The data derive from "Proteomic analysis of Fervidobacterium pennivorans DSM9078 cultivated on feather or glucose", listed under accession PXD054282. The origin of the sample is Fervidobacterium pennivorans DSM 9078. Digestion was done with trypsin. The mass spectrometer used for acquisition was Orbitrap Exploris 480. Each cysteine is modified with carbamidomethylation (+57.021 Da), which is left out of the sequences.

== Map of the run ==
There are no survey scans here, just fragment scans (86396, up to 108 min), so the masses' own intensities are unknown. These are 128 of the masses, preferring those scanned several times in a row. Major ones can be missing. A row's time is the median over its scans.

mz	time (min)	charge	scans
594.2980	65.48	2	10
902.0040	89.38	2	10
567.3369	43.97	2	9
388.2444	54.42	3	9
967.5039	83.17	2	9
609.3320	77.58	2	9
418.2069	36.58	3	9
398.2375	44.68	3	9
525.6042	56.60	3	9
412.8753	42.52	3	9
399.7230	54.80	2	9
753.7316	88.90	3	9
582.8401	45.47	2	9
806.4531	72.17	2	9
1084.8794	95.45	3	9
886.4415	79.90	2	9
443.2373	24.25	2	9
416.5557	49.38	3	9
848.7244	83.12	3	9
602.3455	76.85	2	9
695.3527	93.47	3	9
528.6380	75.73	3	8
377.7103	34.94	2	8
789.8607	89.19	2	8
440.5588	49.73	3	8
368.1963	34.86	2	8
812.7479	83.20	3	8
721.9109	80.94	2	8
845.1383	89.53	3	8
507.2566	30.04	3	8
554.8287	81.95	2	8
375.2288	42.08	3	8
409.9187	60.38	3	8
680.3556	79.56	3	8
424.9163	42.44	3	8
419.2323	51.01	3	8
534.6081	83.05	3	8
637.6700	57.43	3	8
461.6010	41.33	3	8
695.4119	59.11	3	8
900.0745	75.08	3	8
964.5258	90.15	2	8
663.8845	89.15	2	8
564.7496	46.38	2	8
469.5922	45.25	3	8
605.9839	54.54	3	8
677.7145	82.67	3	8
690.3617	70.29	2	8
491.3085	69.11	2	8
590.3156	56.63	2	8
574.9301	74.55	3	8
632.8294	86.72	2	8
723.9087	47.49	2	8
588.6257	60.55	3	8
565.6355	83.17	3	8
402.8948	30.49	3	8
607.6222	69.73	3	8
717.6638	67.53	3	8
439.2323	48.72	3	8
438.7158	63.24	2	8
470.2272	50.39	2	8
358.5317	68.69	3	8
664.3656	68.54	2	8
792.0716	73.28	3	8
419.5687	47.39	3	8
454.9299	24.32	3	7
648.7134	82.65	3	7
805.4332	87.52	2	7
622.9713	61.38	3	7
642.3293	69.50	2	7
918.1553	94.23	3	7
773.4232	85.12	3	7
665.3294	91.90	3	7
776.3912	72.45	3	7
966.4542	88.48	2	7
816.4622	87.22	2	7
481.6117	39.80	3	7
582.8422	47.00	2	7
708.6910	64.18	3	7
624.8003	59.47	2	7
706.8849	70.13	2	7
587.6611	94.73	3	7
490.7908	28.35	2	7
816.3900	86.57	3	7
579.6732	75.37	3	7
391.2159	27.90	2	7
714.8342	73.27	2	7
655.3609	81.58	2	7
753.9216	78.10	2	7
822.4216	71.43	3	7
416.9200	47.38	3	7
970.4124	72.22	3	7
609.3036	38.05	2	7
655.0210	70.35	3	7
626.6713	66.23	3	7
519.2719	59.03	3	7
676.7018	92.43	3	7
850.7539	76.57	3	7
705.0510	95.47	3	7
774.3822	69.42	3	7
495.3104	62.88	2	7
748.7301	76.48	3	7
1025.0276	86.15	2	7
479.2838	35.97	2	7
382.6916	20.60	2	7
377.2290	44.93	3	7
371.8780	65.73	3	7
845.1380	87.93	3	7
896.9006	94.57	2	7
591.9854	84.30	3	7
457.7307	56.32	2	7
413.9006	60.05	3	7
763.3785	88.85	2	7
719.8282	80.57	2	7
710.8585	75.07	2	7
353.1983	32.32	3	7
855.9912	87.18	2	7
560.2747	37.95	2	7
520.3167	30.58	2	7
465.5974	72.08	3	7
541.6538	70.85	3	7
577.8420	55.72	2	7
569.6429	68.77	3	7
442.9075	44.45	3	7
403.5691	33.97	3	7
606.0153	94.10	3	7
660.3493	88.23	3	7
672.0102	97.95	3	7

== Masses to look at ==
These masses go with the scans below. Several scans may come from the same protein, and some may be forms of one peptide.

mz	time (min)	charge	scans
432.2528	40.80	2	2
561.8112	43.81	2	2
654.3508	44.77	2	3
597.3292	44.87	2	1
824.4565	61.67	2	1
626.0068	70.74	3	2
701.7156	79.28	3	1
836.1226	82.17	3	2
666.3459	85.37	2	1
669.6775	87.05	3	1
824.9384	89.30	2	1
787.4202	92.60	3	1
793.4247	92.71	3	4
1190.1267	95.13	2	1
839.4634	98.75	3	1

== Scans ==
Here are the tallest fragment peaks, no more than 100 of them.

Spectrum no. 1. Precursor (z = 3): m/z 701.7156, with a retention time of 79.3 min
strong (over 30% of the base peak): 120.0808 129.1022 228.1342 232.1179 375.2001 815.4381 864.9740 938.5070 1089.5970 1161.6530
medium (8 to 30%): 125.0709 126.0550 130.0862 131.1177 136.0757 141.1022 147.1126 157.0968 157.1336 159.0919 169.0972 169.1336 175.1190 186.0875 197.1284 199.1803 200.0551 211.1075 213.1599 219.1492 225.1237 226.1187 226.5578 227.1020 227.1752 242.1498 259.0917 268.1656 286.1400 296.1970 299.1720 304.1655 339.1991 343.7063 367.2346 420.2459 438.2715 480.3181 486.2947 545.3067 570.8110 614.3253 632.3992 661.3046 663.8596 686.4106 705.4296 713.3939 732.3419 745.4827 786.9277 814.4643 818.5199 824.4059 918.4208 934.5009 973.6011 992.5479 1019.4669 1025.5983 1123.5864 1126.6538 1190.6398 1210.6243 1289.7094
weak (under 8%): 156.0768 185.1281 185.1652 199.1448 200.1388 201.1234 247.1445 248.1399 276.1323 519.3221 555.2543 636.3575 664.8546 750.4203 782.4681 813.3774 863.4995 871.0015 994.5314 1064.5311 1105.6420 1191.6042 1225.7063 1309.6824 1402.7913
Labelled peaks: y1+ (175.1190); y6+ (686.4106); y6++ (343.7063); y10++ (570.8110); y11++ (614.3253); y12++ (663.8596); y13++ (713.3939); y14++ (786.9277); y15++ (815.4381); y16++ (864.9740); y17++ (938.5070); b2+ (228.1342); b3+ (375.2001); y10-NH3+ (1123.5864); y11-NH3+ (1210.6243); y12-NH3+ (1309.6824); b2-NH3+ (211.1075); a2+ (200.1388); internal FVG (304.1655); imm. F (120.0808)
Likeliest peptide: VQFVGFVVSPIEDGRGQIR
Conf.: 99%
From: Protein translocase subunit SecD (secD, H9UE72)
Probable co-eluting peptide: IQGMDIIIVTTAK, charge 2, m/z 701.90; its peaks: y1+ (147.1126); b2+ (242.1498); b3+ (299.1720); y4+ (420.2459); y6+ (632.3992); y7+ (745.4827); y11+ (1161.6530); y12+ (1289.7094)

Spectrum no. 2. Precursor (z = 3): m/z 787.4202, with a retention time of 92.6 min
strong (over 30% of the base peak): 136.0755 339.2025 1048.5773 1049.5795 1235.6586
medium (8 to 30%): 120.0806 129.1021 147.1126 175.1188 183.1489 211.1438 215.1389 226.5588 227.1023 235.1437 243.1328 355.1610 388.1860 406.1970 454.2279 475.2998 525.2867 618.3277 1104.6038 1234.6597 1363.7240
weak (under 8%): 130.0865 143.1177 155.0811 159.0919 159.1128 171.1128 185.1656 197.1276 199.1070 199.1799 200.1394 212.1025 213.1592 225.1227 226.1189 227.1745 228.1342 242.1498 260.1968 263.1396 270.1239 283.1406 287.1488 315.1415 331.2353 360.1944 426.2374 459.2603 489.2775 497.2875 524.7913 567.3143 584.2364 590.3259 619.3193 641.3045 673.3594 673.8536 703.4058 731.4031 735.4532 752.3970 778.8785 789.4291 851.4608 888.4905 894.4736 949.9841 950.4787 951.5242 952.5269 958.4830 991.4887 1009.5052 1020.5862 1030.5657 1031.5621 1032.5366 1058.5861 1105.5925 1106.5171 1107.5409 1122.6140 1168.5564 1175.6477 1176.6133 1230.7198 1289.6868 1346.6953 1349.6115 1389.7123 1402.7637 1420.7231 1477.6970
Labelled peaks: y1+ (147.1126); y2+ (260.1968); y3+ (331.2353); y6+ (735.4532); y10+ (1104.6038); y11+ (1175.6477); y12+ (1289.6868); y13+ (1402.7637); b2+ (243.1328); b3+ (406.1970); b8+ (958.4830); y1-H2O+ (129.1021); y1-NH3+ (130.0865); y9-NH3+ (1030.5657); b2-H2O+ (225.1227); b3-H2O+ (388.1860); a2+ (215.1389); imm. Y (136.0755)
Likeliest peptide: ELYVPEQVLNAGT(-h2o)TQYQLALK
Conf.: 25%
Competing matches: ELYVPEQVLNAGTT(-h2o)QYQLALK [25%]
Too few site-determining ions to place the modification firmly.
From: Protein translocase subunit SecD (secD, H9UE72), if the peptide is right

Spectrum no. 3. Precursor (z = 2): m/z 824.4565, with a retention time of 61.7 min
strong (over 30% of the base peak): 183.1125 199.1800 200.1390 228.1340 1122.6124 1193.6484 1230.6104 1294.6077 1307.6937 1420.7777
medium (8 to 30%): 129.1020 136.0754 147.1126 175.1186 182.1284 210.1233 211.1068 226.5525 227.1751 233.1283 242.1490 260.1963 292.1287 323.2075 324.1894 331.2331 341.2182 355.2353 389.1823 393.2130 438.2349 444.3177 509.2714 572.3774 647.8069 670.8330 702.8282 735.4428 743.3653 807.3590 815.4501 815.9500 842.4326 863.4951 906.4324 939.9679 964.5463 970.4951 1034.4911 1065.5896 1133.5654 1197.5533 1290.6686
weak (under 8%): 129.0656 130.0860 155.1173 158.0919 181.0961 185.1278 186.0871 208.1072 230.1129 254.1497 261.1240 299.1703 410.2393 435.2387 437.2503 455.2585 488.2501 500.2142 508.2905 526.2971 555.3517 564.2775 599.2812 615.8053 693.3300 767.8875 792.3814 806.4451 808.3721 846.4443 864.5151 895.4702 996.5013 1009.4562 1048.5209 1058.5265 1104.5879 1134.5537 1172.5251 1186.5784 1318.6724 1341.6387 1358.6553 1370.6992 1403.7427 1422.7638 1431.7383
Labelled peaks: y1+ (147.1126); y2+ (260.1963); y3+ (331.2331); y4+ (444.3177); y5+ (572.3774); y6+ (735.4428); y7+ (863.4951); y8+ (964.5463); y9+ (1065.5896); y10+ (1122.6124); y11+ (1193.6484); y12+ (1307.6937); y13+ (1420.7777); b2+ (228.1340); b3+ (341.2182); b4+ (455.2585); b5+ (526.2971); y1-H2O+ (129.1020); y1-NH3+ (130.0860); y5-NH3+ (555.3517); y12-NH3+ (1290.6686); y13-NH3+ (1403.7427); b2-H2O+ (210.1233); b2-NH3+ (211.1068); b3-H2O+ (323.2075); b3-NH3+ (324.1894); b4-H2O+ (437.2503); b4-NH3+ (438.2349); b5-H2O+ (508.2905); b5-NH3+ (509.2714); b9-H2O+ (895.4702); b10-H2O+ (1058.5265); b11-H2O+ (1186.5784); b13-H2O+ (1370.6992); a2+ (200.1390); precursor-H2O++ (815.4501); precursor-NH3++ (815.9500); internal AG (129.0656); internal NA-CO (158.0919); internal LA (185.1278); internal NA (186.0871); internal TQ (230.1129); internal QL (242.1490); internal QY (292.1287); internal LNA (299.1703); imm. Y (136.0754)
Likeliest peptide: QVLNAGTTQYQLALK
Conf.: 99%
From: Protein translocase subunit SecD (secD, H9UE72)

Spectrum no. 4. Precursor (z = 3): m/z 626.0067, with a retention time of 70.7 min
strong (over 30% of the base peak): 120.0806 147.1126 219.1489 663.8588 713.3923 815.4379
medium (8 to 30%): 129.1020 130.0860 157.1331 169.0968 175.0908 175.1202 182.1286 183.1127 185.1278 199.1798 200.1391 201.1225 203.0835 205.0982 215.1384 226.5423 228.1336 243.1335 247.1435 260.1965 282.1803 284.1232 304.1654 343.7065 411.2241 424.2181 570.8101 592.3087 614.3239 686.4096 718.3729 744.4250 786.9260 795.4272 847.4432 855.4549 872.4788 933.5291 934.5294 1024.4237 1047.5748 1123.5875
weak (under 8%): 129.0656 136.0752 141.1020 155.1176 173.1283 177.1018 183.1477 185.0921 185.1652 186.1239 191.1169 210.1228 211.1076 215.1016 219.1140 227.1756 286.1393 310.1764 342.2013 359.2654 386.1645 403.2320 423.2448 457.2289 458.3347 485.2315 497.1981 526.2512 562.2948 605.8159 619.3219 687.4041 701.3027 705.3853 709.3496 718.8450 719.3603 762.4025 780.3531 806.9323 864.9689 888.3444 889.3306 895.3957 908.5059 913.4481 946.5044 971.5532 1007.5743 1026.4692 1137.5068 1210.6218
Relative to scan 1, this peptide measures about 227.13 Da lighter. Recurring here: scan 1's y6++, y10++, y11++, y12++, y13++, y14++, y15++ and y16++.
Labelled peaks: y1+ (175.1202); y6+ (686.4096); y6++ (343.7065); y10++ (570.8101); y11++ (614.3239); y12++ (663.8588); y13++ (713.3923); y14++ (786.9260); y15++ (815.4379); y16++ (864.9689); b2+ (247.1435); b3+ (304.1654); y8-NH3+ (913.4481); y8-NH3++ (457.2289); y10-NH3+ (1123.5875); y10-NH3++ (562.2948); y11-NH3+ (1210.6218); y11-NH3++ (605.8159); y15-NH3++ (806.9323); a2+ (219.1489); internal GF-CO (177.1018); internal SP (185.0921); internal GF (205.0982); internal IE-CO (215.1384); internal IE (243.1335); internal VGFV (403.2320); imm. F (120.0806)
Likeliest peptide: FVGFVVSPIEDGRGQIR
Conf.: 99%
From: Protein translocase subunit SecD (secD, H9UE72)

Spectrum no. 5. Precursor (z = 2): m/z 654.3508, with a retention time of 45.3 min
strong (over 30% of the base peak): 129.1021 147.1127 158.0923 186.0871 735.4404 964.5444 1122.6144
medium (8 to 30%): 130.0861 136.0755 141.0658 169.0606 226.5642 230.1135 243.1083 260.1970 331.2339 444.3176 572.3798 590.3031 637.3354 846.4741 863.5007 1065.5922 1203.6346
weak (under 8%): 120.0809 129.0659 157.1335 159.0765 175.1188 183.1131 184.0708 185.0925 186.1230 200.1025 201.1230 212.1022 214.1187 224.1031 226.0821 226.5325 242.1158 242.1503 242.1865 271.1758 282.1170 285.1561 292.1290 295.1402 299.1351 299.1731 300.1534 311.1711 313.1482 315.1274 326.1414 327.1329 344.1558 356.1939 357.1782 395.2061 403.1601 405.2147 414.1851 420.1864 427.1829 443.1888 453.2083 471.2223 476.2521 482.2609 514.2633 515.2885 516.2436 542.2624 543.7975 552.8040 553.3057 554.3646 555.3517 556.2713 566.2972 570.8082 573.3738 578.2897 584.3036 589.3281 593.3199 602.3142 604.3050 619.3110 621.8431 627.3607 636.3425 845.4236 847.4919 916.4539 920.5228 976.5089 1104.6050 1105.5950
Relative to scan 3, this peptide measures about 340.21 Da lighter. The peaks in common include that scan's y3+, y4+, y5+, y6+, y7+, y8+, y9+ and y10+. Moved by the same mass: that scan's b5+ to 186.0871 (b2+ here).
Labelled peaks: y1+ (147.1127); y2+ (260.1970); y3+ (331.2339); y4+ (444.3176); y5+ (572.3798); y6+ (735.4404); y7+ (863.5007); y8+ (964.5444); y9+ (1065.5922); y10+ (1122.6144); b2+ (186.0871); b3+ (243.1083); b4+ (344.1558); y1-H2O+ (129.1021); y1-NH3+ (130.0861); y2-H2O+ (242.1865); y5-NH3+ (555.3517); y7-NH3+ (846.4741); y10-H2O+ (1104.6050); y10-NH3+ (1105.5950); y10-H2O++ (552.8040); b2-NH3+ (169.0606); b3-NH3+ (226.0821); b4-NH3+ (327.1329); a2+ (158.0923); internal AG (129.0659); internal GT-H2O (141.0658); internal GT (159.0765); internal TQ-H2O (212.1022); internal TQ (230.1135); internal QL (242.1503); internal QY (292.1290); internal YQL (405.2147); internal QYQ (420.1864); internal YQLA (476.2521); imm. Y (136.0755); y10-H2O++ isotope (553.3057)
Likeliest peptide: NAGTTQYQLALK
Conf.: 99%
From: Protein translocase subunit SecD (secD, H9UE72)

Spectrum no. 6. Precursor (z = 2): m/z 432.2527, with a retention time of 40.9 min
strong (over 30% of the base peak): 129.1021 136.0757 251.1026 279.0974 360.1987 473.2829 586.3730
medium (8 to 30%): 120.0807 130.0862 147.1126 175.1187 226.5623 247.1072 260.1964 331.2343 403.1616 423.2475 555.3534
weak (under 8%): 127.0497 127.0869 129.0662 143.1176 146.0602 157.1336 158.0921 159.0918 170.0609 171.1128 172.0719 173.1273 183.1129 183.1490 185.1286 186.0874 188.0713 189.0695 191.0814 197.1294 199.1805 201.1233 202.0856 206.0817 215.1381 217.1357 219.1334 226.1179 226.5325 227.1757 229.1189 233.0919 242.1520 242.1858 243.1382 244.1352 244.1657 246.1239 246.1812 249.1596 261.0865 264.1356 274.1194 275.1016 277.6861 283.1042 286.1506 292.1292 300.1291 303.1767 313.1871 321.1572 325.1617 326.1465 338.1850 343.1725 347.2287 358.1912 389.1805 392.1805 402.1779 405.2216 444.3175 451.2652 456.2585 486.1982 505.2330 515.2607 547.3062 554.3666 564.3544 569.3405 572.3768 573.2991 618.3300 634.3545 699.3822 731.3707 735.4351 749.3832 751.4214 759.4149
Compared with scan 5, this peptide measures about 444.20 Da lighter. Shared peaks include that scan's y1+, y2+, y3+, y4+, y5+ and y6+.
Labelled peaks: y1+ (147.1126); y2+ (260.1964); y3+ (331.2343); y4+ (444.3175); y5+ (572.3768); y6+ (735.4351); b2+ (292.1292); y1-H2O+ (129.1021); y1-NH3+ (130.0862); y2-H2O+ (242.1858); y5-NH3+ (555.3534); b2-H2O+ (274.1194); b2-NH3+ (275.1016); b3-H2O+ (402.1779); b3-NH3+ (403.1616); b4-H2O+ (515.2607); b6-H2O+ (699.3822); a2+ (264.1356); precursor-H2O++ (423.2475); internal QLA (313.1871); imm. Y (136.0757)
Likeliest peptide: QYQLALK
Conf.: 99%
From: Protein translocase subunit SecD (secD, H9UE72)

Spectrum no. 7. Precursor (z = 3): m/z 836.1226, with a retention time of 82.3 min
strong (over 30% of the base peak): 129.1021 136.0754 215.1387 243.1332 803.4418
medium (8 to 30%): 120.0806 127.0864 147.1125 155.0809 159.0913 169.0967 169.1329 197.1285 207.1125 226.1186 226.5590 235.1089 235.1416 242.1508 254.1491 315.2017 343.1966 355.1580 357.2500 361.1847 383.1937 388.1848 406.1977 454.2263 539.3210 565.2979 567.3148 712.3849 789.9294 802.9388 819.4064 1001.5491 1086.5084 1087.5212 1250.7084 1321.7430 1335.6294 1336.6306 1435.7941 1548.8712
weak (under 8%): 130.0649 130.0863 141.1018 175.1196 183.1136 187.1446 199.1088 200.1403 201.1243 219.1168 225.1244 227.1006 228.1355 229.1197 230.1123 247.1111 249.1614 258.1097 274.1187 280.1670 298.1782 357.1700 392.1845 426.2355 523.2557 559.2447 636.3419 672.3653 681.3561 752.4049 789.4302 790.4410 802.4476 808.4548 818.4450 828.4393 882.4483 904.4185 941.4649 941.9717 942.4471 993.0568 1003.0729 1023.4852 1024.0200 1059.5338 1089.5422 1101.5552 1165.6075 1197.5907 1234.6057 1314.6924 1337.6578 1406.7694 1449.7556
Labelled peaks: y1+ (147.1125); y11+ (1250.7084); y12+ (1321.7430); y13+ (1435.7941); y14+ (1548.8712); y18++ (1001.5491); b2+ (243.1332); b3+ (406.1977); y1-H2O+ (129.1021); y1-NH3+ (130.0863); b2-H2O+ (225.1244); b3-H2O+ (388.1848); b8-NH3+ (941.4649); a2+ (215.1387); internal AGT (230.1123); internal PEQ (355.1580); internal VPEQ (454.2263); internal PEQVL (567.3148); internal PEQVLN (681.3561); imm. Y (136.0754)
Likeliest peptide: ELYVPEQVLNAGTTQYQLALKK
Conf.: 90%
From: Protein translocase subunit SecD (secD, H9UE72)

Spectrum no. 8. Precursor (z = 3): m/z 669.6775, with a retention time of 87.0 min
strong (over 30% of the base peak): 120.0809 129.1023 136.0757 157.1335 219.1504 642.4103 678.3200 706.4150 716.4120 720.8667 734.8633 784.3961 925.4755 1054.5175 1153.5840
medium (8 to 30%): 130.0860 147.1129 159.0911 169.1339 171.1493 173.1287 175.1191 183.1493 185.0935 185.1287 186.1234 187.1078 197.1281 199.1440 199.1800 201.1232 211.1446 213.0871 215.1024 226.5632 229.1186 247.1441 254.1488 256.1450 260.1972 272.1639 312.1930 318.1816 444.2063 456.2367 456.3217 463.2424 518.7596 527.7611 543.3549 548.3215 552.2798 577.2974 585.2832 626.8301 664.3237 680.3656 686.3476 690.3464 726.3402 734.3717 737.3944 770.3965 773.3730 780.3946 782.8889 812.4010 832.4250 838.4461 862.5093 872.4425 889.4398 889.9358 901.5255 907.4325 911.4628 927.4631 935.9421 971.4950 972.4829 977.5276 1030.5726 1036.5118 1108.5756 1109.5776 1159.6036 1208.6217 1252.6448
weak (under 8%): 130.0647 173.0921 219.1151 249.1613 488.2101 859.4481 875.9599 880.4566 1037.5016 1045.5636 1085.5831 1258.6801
Labelled peaks: y1+ (175.1191); y6+ (686.3476); y7+ (773.3730); y8+ (872.4425); b7+ (832.4250); b8+ (889.4398); b9+ (1036.5118); b9++ (518.7596); imm. F (120.0809)
Likeliest peptide: DDKVQFVGFVVSPIEDGR
Conf.: 65%
From: Protein translocase subunit SecD (secD, H9UE72), if the peptide is right

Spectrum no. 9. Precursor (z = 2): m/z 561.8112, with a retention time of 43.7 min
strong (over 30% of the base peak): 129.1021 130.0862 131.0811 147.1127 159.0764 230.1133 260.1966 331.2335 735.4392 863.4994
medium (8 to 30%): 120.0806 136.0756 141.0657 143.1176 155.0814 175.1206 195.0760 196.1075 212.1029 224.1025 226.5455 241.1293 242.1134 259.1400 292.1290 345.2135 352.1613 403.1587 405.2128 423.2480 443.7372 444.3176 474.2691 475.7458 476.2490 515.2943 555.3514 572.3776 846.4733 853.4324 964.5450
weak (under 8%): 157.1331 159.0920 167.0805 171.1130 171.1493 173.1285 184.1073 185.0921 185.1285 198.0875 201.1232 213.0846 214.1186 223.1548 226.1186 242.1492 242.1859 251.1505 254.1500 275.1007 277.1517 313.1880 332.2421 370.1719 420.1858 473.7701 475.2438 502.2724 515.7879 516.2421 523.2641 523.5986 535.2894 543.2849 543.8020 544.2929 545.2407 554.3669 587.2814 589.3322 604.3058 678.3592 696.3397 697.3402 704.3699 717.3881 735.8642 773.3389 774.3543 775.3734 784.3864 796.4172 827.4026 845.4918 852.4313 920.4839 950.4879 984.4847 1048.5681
Relative to scan 5, the neutral mass is about 185.08 Da lighter. Shared peaks include scan 5's y1+, y2+, y3+, y4+, y5+, y6+, y7+ and y8+. Shifted by that mass: that scan's b4+ to 159.0764 (b2+ here).
Labelled peaks: y1+ (147.1127); y2+ (260.1966); y3+ (331.2335); y4+ (444.3176); y5+ (572.3776); y6+ (735.4392); y7+ (863.4994); y8+ (964.5450); b2+ (159.0764); y1-H2O+ (129.1021); y1-NH3+ (130.0862); y2-H2O+ (242.1859); y5-NH3+ (555.3514); y7-NH3+ (846.4733); y8-H2O++ (473.7701); y9-NH3+ (1048.5681); b2-H2O+ (141.0657); b3-H2O+ (242.1134); b4-H2O+ (370.1719); a2+ (131.0811); internal LA-CO (157.1331); internal LA (185.1285); internal TQ-H2O (212.1029); internal TQ (230.1133); internal QL (242.1492); internal QY (292.1290); internal QLA (313.1880); internal YQL (405.2128); internal QYQ (420.1858); internal YQLA (476.2490); imm. Y (136.0756)
Likeliest peptide: GTTQYQLALK
Conf.: 99%
From: Protein translocase subunit SecD (secD, H9UE72)

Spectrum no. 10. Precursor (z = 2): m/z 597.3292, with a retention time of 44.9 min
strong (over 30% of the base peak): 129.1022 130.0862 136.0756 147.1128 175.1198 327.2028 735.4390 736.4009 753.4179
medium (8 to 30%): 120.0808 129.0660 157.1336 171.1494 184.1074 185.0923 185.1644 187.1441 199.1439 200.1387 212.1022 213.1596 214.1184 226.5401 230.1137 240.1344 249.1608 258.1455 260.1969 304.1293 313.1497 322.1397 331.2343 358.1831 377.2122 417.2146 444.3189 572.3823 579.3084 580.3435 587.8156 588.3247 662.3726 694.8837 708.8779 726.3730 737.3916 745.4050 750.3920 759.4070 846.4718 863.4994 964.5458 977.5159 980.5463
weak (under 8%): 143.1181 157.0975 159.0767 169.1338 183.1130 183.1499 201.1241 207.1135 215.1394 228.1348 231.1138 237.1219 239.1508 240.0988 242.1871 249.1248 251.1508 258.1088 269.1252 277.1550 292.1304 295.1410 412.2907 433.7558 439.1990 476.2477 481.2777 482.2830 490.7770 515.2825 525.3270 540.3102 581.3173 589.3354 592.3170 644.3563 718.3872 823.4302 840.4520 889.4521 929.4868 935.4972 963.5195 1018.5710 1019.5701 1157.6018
Against scan 9, the neutral mass is about 71.04 Da heavier. The peaks in common include scan 9's y1+, y2+, y3+, y4+, y5+, y6+, y7+ and y8+. Moved by the same mass: scan 9's b2+ to 230.1137 (b3+ here).
Labelled peaks: y1+ (147.1128); y2+ (260.1969); y3+ (331.2343); y4+ (444.3189); y5+ (572.3823); y6+ (735.4390); y7+ (863.4994); y8+ (964.5458); b2+ (129.0660); b3+ (230.1137); y1-H2O+ (129.1022); y1-NH3+ (130.0862); y2-H2O+ (242.1871); y7-NH3+ (846.4718); b3-H2O+ (212.1022); b4-H2O+ (313.1497); precursor-H2O++ (588.3247); internal YQLA (476.2477); imm. Y (136.0756)
Likeliest peptide: AGTTQYQLALK
Conf.: 99%
From: Protein translocase subunit SecD (secD, H9UE72)

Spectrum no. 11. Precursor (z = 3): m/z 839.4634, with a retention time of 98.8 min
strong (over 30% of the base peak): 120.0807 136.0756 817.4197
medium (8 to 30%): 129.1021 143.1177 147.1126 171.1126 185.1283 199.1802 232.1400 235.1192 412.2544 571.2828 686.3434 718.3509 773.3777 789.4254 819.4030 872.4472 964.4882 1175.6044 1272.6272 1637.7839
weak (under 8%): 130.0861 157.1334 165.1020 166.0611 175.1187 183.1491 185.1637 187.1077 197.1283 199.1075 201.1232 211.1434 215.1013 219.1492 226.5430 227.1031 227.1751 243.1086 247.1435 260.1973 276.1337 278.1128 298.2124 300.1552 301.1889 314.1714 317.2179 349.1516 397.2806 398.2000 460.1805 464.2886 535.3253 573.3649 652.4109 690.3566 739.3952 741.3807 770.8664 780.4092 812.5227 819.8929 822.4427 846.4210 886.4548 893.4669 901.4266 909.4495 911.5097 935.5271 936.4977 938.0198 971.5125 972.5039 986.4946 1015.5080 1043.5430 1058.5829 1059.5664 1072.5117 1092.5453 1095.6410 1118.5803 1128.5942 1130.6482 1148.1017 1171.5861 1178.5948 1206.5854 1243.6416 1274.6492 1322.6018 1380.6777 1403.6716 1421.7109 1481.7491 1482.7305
Labelled peaks: y1+ (175.1187); y2+ (232.1400); y6+ (686.3434); y7+ (773.3777); y8+ (872.4472); y9+ (971.5125); y10+ (1118.5803); y11+ (1175.6044); b2+ (185.1283); b3+ (298.2124); b4+ (397.2806); b10+ (1095.6410); y5-H2O+ (571.2828); a2+ (157.1334); imm. F (120.0807)
Likeliest peptide: LAIVLDDKVQFVGFVVSPIEDGR
Conf.: 99%
From: Protein translocase subunit SecD (secD, H9UE72)

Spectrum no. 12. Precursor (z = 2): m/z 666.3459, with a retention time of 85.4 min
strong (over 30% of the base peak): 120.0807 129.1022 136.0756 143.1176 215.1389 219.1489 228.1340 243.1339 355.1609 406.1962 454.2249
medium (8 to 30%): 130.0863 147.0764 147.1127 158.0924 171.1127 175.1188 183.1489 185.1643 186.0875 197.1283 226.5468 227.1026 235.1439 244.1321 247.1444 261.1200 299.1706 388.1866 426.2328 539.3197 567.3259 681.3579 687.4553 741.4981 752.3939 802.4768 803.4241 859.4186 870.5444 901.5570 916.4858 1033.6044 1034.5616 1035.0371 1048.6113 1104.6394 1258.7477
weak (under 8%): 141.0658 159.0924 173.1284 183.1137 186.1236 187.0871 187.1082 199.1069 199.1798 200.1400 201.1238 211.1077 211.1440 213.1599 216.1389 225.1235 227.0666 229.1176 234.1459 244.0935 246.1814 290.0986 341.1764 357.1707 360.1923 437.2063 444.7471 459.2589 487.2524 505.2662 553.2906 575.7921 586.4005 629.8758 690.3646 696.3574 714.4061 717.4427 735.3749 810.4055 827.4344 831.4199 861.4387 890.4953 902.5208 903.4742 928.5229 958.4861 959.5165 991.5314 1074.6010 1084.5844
Relative to scan 7, the neutral mass is about 1174.67 Da lighter. Recurring here: scan 7's b2+ and b3+. Moved by the same mass: scan 7's y12+ to 147.0764 (y2+ here), y13+ to 261.1200 (y3+ here).
Labelled peaks: y2+ (147.0764); y3+ (261.1200); y8+ (827.4344); b2+ (243.1339); b3+ (406.1962); b4+ (505.2662); b7+ (859.4186); b8+ (958.4861); y3-NH3+ (244.0935); y8-NH3+ (810.4055); b2-H2O+ (225.1235); b3-H2O+ (388.1866); b4-H2O+ (487.2524); a2+ (215.1389); a7+ (831.4199); internal LNA (299.1706); internal PEQ (355.1609); internal YVP (360.1923); internal PEQVLN (681.3579); imm. Y (136.0756)
Likeliest peptide: ELYVPEQVLNAG
Conf.: 99%
From: Protein translocase subunit SecD (secD, H9UE72)

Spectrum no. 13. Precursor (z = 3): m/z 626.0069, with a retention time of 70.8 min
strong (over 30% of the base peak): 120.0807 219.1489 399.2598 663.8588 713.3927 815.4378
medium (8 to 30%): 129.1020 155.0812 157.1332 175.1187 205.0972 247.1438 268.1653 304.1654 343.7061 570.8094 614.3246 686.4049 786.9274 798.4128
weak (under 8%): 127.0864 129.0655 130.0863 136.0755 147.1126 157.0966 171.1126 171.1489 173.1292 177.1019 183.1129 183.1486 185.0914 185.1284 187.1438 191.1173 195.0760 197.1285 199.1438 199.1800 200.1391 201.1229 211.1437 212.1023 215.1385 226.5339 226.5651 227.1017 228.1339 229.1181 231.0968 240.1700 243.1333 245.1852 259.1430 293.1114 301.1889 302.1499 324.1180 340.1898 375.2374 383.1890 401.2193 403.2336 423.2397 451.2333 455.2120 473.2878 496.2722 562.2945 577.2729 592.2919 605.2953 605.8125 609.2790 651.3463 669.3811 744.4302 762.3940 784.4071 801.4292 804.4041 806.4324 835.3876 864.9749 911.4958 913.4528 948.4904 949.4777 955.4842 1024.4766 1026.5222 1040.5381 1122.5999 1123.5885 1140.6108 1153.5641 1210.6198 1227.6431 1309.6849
Same precursor as scan 4 and at about the same time. The peaks in common include scan 4's y6++, y10++, y11++, y12++, y13++, y14++, y15++ and y16++.
Labelled peaks: y1+ (175.1187); y6+ (686.4049); y6++ (343.7061); y7+ (801.4292); y7++ (401.2193); y10+ (1140.6108); y10++ (570.8094); y11+ (1227.6431); y11++ (614.3246); y12++ (663.8588); y13++ (713.3927); y14++ (786.9274); y15++ (815.4378); y16++ (864.9749); b2+ (247.1438); b3+ (304.1654); b4+ (451.2333); y6-NH3+ (669.3811); y7-NH3+ (784.4071); y8-NH3+ (913.4528); y9-NH3+ (1026.5222); y10-H2O+ (1122.5999); y10-NH3+ (1123.5885); y10-NH3++ (562.2945); y11-NH3+ (1210.6198); y11-NH3++ (605.8125); y12-NH3+ (1309.6849); y15-H2O++ (806.4324); a2+ (219.1489); a4+ (423.2397); internal VG-CO (129.1020); internal VG (157.0966); internal VV-CO (171.1489); internal GF-CO (177.1019); internal PI-CO (183.1486); internal SP (185.0914); internal VV (199.1438); internal GF (205.0972); internal PI (211.1437); internal IE-CO (215.1385); internal IE (243.1333); internal VGFV (403.2336); internal PIED (455.2120); imm. F (120.0807)
Likeliest peptide: FVGFVVSPIEDGRGQIR
Conf.: 99%
From: Protein translocase subunit SecD (secD, H9UE72)

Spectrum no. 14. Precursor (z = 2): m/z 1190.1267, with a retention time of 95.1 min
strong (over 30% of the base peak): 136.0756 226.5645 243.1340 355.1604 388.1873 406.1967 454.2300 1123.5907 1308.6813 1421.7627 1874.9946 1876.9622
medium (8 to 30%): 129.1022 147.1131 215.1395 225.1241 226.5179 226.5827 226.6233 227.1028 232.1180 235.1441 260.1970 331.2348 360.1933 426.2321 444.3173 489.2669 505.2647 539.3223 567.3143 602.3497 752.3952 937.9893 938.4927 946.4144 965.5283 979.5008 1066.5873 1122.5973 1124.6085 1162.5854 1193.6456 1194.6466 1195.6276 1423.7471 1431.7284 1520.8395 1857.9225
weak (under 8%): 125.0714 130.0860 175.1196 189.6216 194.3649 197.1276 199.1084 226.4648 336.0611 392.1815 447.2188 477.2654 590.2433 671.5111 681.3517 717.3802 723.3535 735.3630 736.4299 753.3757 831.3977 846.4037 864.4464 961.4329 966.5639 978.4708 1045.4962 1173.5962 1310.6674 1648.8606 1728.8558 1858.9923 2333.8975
Against scan 7, this peptide measures about 127.11 Da lighter. The peaks in common include that scan's b2+, b3+ and y1+. Shifted by that mass, divided by the ion's charge: that scan's y11+ to 1123.5907 (y10+ here), y12+ to 1194.6466 (y11+ here), y13+ to 1308.6813 (y12+ here), y14+ to 1421.7627 (y13+ here), y18++ to 937.9893 (y17++ here).
Labelled peaks: y1+ (147.1131); y2+ (260.1970); y3+ (331.2348); y4+ (444.3173); y6+ (736.4299); y8+ (965.5283); y9+ (1066.5873); y10+ (1123.5907); y11+ (1194.6466); y12+ (1308.6813); y13+ (1421.7627); y14+ (1520.8395); y17+ (1874.9946); y17++ (937.9893); b2+ (243.1340); b3+ (406.1967); b4+ (505.2647); y1-H2O+ (129.1022); y1-NH3+ (130.0860); y14-NH3++ (752.3952); b2-H2O+ (225.1241); b3-H2O+ (388.1873); a2+ (215.1395); internal VP (197.1276); internal PE-CO (199.1084); internal PE (227.1028); internal PEQ (355.1604); internal YVP (360.1933); internal VPEQ (454.2300); internal PEQVL (567.3143); imm. Y (136.0756); y17++ isotope (938.4927)
Likeliest peptide: ELYVPEQVLNAGTTQYQ(deam)LALK
Conf.: 90%
Competing matches: ELYVPEQVLNAGTTQ(deam)YQLALK [5%]
Too few site-determining ions to place the modification firmly.
From: Protein translocase subunit SecD (secD, H9UE72)

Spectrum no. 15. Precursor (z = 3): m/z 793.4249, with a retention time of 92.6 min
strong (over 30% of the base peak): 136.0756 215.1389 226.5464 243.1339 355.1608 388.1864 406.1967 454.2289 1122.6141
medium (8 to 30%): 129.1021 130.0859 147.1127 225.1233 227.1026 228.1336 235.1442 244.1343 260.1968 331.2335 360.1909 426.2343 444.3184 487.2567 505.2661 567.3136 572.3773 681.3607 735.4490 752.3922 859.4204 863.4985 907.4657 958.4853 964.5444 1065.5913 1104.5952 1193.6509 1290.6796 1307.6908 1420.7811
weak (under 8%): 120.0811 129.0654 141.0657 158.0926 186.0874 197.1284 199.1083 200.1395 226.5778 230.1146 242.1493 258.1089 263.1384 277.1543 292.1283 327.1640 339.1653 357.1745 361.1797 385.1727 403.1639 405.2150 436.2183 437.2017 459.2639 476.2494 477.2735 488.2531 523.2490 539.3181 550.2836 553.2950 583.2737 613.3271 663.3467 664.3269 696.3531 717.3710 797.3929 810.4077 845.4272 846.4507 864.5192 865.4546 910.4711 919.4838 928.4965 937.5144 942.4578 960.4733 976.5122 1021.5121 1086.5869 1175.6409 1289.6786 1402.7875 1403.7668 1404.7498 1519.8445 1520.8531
Relative to scan 14, this peptide measures about 0.99 Da lighter. Shared peaks include that scan's b2+, b3+, b4+, y1+, y2+, y3+ and y4+. Shifted by that mass: scan 14's y8+ to 964.5444, y9+ to 1065.5913, y10+ to 1122.6141, y11+ to 1193.6509, y12+ to 1307.6908.
Labelled peaks: y1+ (147.1127); y2+ (260.1968); y3+ (331.2335); y4+ (444.3184); y5+ (572.3773); y7+ (863.4985); y8+ (964.5444); y9+ (1065.5913); y10+ (1122.6141); y11+ (1193.6509); y12+ (1307.6908); y13+ (1420.7811); y14+ (1519.8445); b2+ (243.1339); b3+ (406.1967); b4+ (505.2661); b7+ (859.4204); b8+ (958.4853); y1-H2O+ (129.1021); y1-NH3+ (130.0859); y10-H2O+ (1104.5952); y10-NH3++ (553.2950); y11-H2O+ (1175.6409); y12-H2O+ (1289.6786); y12-NH3+ (1290.6796); y17-H2O++ (928.4965); b2-H2O+ (225.1233); b3-H2O+ (388.1864); b4-H2O+ (487.2567); a2+ (215.1389); a4+ (477.2735); internal AG (129.0654); internal NA-CO (158.0926); internal NA (186.0874); internal VP (197.1284); internal PE-CO (199.1083); internal QV-CO (200.1395); internal PE (227.1026); internal QV (228.1336); internal TQ (230.1146); internal YV-CO (235.1442); internal QL (242.1493); internal EQ (258.1089); internal YV (263.1384); internal LY (277.1543); internal QY (292.1283); internal EQV-H2O (339.1653); internal PEQ (355.1608); internal EQV (357.1745); internal YVP (360.1909); internal YQL (405.2150); internal VPEQ (454.2289); internal YQLA (476.2494); internal PEQVL (567.3136); internal PEQVLN (681.3607); imm. Y (136.0756); b2+ isotope (244.1343); y14+ isotope (1520.8531)
Likeliest peptide: ELYVPEQVLNAGTTQYQLALK
Conf.: 99%
From: Protein translocase subunit SecD (secD, H9UE72)

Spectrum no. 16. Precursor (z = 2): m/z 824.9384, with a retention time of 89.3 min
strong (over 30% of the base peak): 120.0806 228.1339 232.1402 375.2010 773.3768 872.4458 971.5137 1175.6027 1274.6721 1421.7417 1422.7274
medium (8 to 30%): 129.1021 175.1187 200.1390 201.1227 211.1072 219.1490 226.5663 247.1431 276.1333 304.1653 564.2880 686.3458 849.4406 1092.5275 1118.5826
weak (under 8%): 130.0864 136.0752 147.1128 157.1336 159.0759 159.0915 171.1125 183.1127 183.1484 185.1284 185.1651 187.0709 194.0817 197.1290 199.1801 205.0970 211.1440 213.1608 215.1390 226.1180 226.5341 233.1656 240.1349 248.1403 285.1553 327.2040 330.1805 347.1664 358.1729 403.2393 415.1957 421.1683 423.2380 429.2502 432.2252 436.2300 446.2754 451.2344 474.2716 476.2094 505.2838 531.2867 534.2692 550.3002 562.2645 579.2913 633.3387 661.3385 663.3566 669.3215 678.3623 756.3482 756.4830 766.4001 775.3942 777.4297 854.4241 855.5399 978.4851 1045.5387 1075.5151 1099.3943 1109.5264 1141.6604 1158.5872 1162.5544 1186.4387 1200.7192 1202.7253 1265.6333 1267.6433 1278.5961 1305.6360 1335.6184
Compared with scan 1, the neutral mass is about 454.26 Da lighter. Shared peaks include that scan's b2+, b3+ and y1+.
Labelled peaks: y1+ (175.1187); y2+ (232.1402); y3+ (347.1664); y4+ (476.2094); y6+ (686.3458); y7+ (773.3768); y8+ (872.4458); y9+ (971.5137); y10+ (1118.5826); y11+ (1175.6027); y12+ (1274.6721); y13+ (1421.7417); b2+ (228.1339); b3+ (375.2010); b4+ (474.2716); b5+ (531.2867); b6+ (678.3623); b7+ (777.4297); y6-NH3+ (669.3215); y7-NH3+ (756.3482); y11-NH3+ (1158.5872); y14-H2O++ (766.4001); b2-NH3+ (211.1072); b3-NH3+ (358.1729); b6-NH3+ (661.3385); a2+ (200.1390); a4+ (446.2754); internal PI-CO (183.1484); internal GF (205.0970); internal PI (211.1440); internal FV-CO (219.1490); internal FV (247.1431); internal QF-CO (248.1403); internal QF (276.1333); internal FVG (304.1653); internal QFVG (432.2252); internal FVGF (451.2344); imm. F (120.0806)
Likeliest peptide: VQFVGFVVSPIEDGR
Conf.: 99%
From: Protein translocase subunit SecD (secD, H9UE72)
Probable co-eluting peptide: EVSGWNEWVGAFNR, charge 2, m/z 825.89; its peaks: y3+ (436.2300); y5+ (564.2880); y6+ (663.3566); y7+ (849.4406); y9+ (1092.5275); y10+ (1278.5961); y11+ (1335.6184)

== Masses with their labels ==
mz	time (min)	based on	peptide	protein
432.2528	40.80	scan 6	QYQLALK	secD
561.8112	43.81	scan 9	GTTQYQLALK	secD
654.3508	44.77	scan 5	NAGTTQYQLALK	secD
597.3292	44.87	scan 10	AGTTQYQLALK	secD
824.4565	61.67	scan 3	QVLNAGTTQYQLALK	secD
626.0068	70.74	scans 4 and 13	FVGFVVSPIEDGRGQIR	secD
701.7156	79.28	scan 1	VQFVGFVVSPIEDGRGQIR	secD
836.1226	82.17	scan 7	ELYVPEQVLNAGTTQYQLALKK	secD
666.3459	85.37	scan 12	ELYVPEQVLNAG	secD
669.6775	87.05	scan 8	DDKVQFVGFVVSPIEDGR (uncertain)	secD, if the peptide is right
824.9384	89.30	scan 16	VQFVGFVVSPIEDGR	secD
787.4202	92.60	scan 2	ELYVPEQVLNAGT(-h2o)TQYQLALK (only a guess)	secD, if the peptide is right
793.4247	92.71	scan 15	ELYVPEQVLNAGTTQYQLALK	secD
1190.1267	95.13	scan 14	ELYVPEQVLNAGTTQYQ(deam)LALK (site uncertain)	secD
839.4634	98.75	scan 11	LAIVLDDKVQFVGFVVSPIEDGR	secD

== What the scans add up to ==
- Scans 1, 3, 4, 5, 6, 7, 9, 10, 11, 12, 13, 14, 15 and 16: 12 peptides of Protein translocase subunit SecD (secD, H9UE72). These scans cover residues 218-239 and 241-267 of its 474 residues. Scans 2 and 8 may belong here too.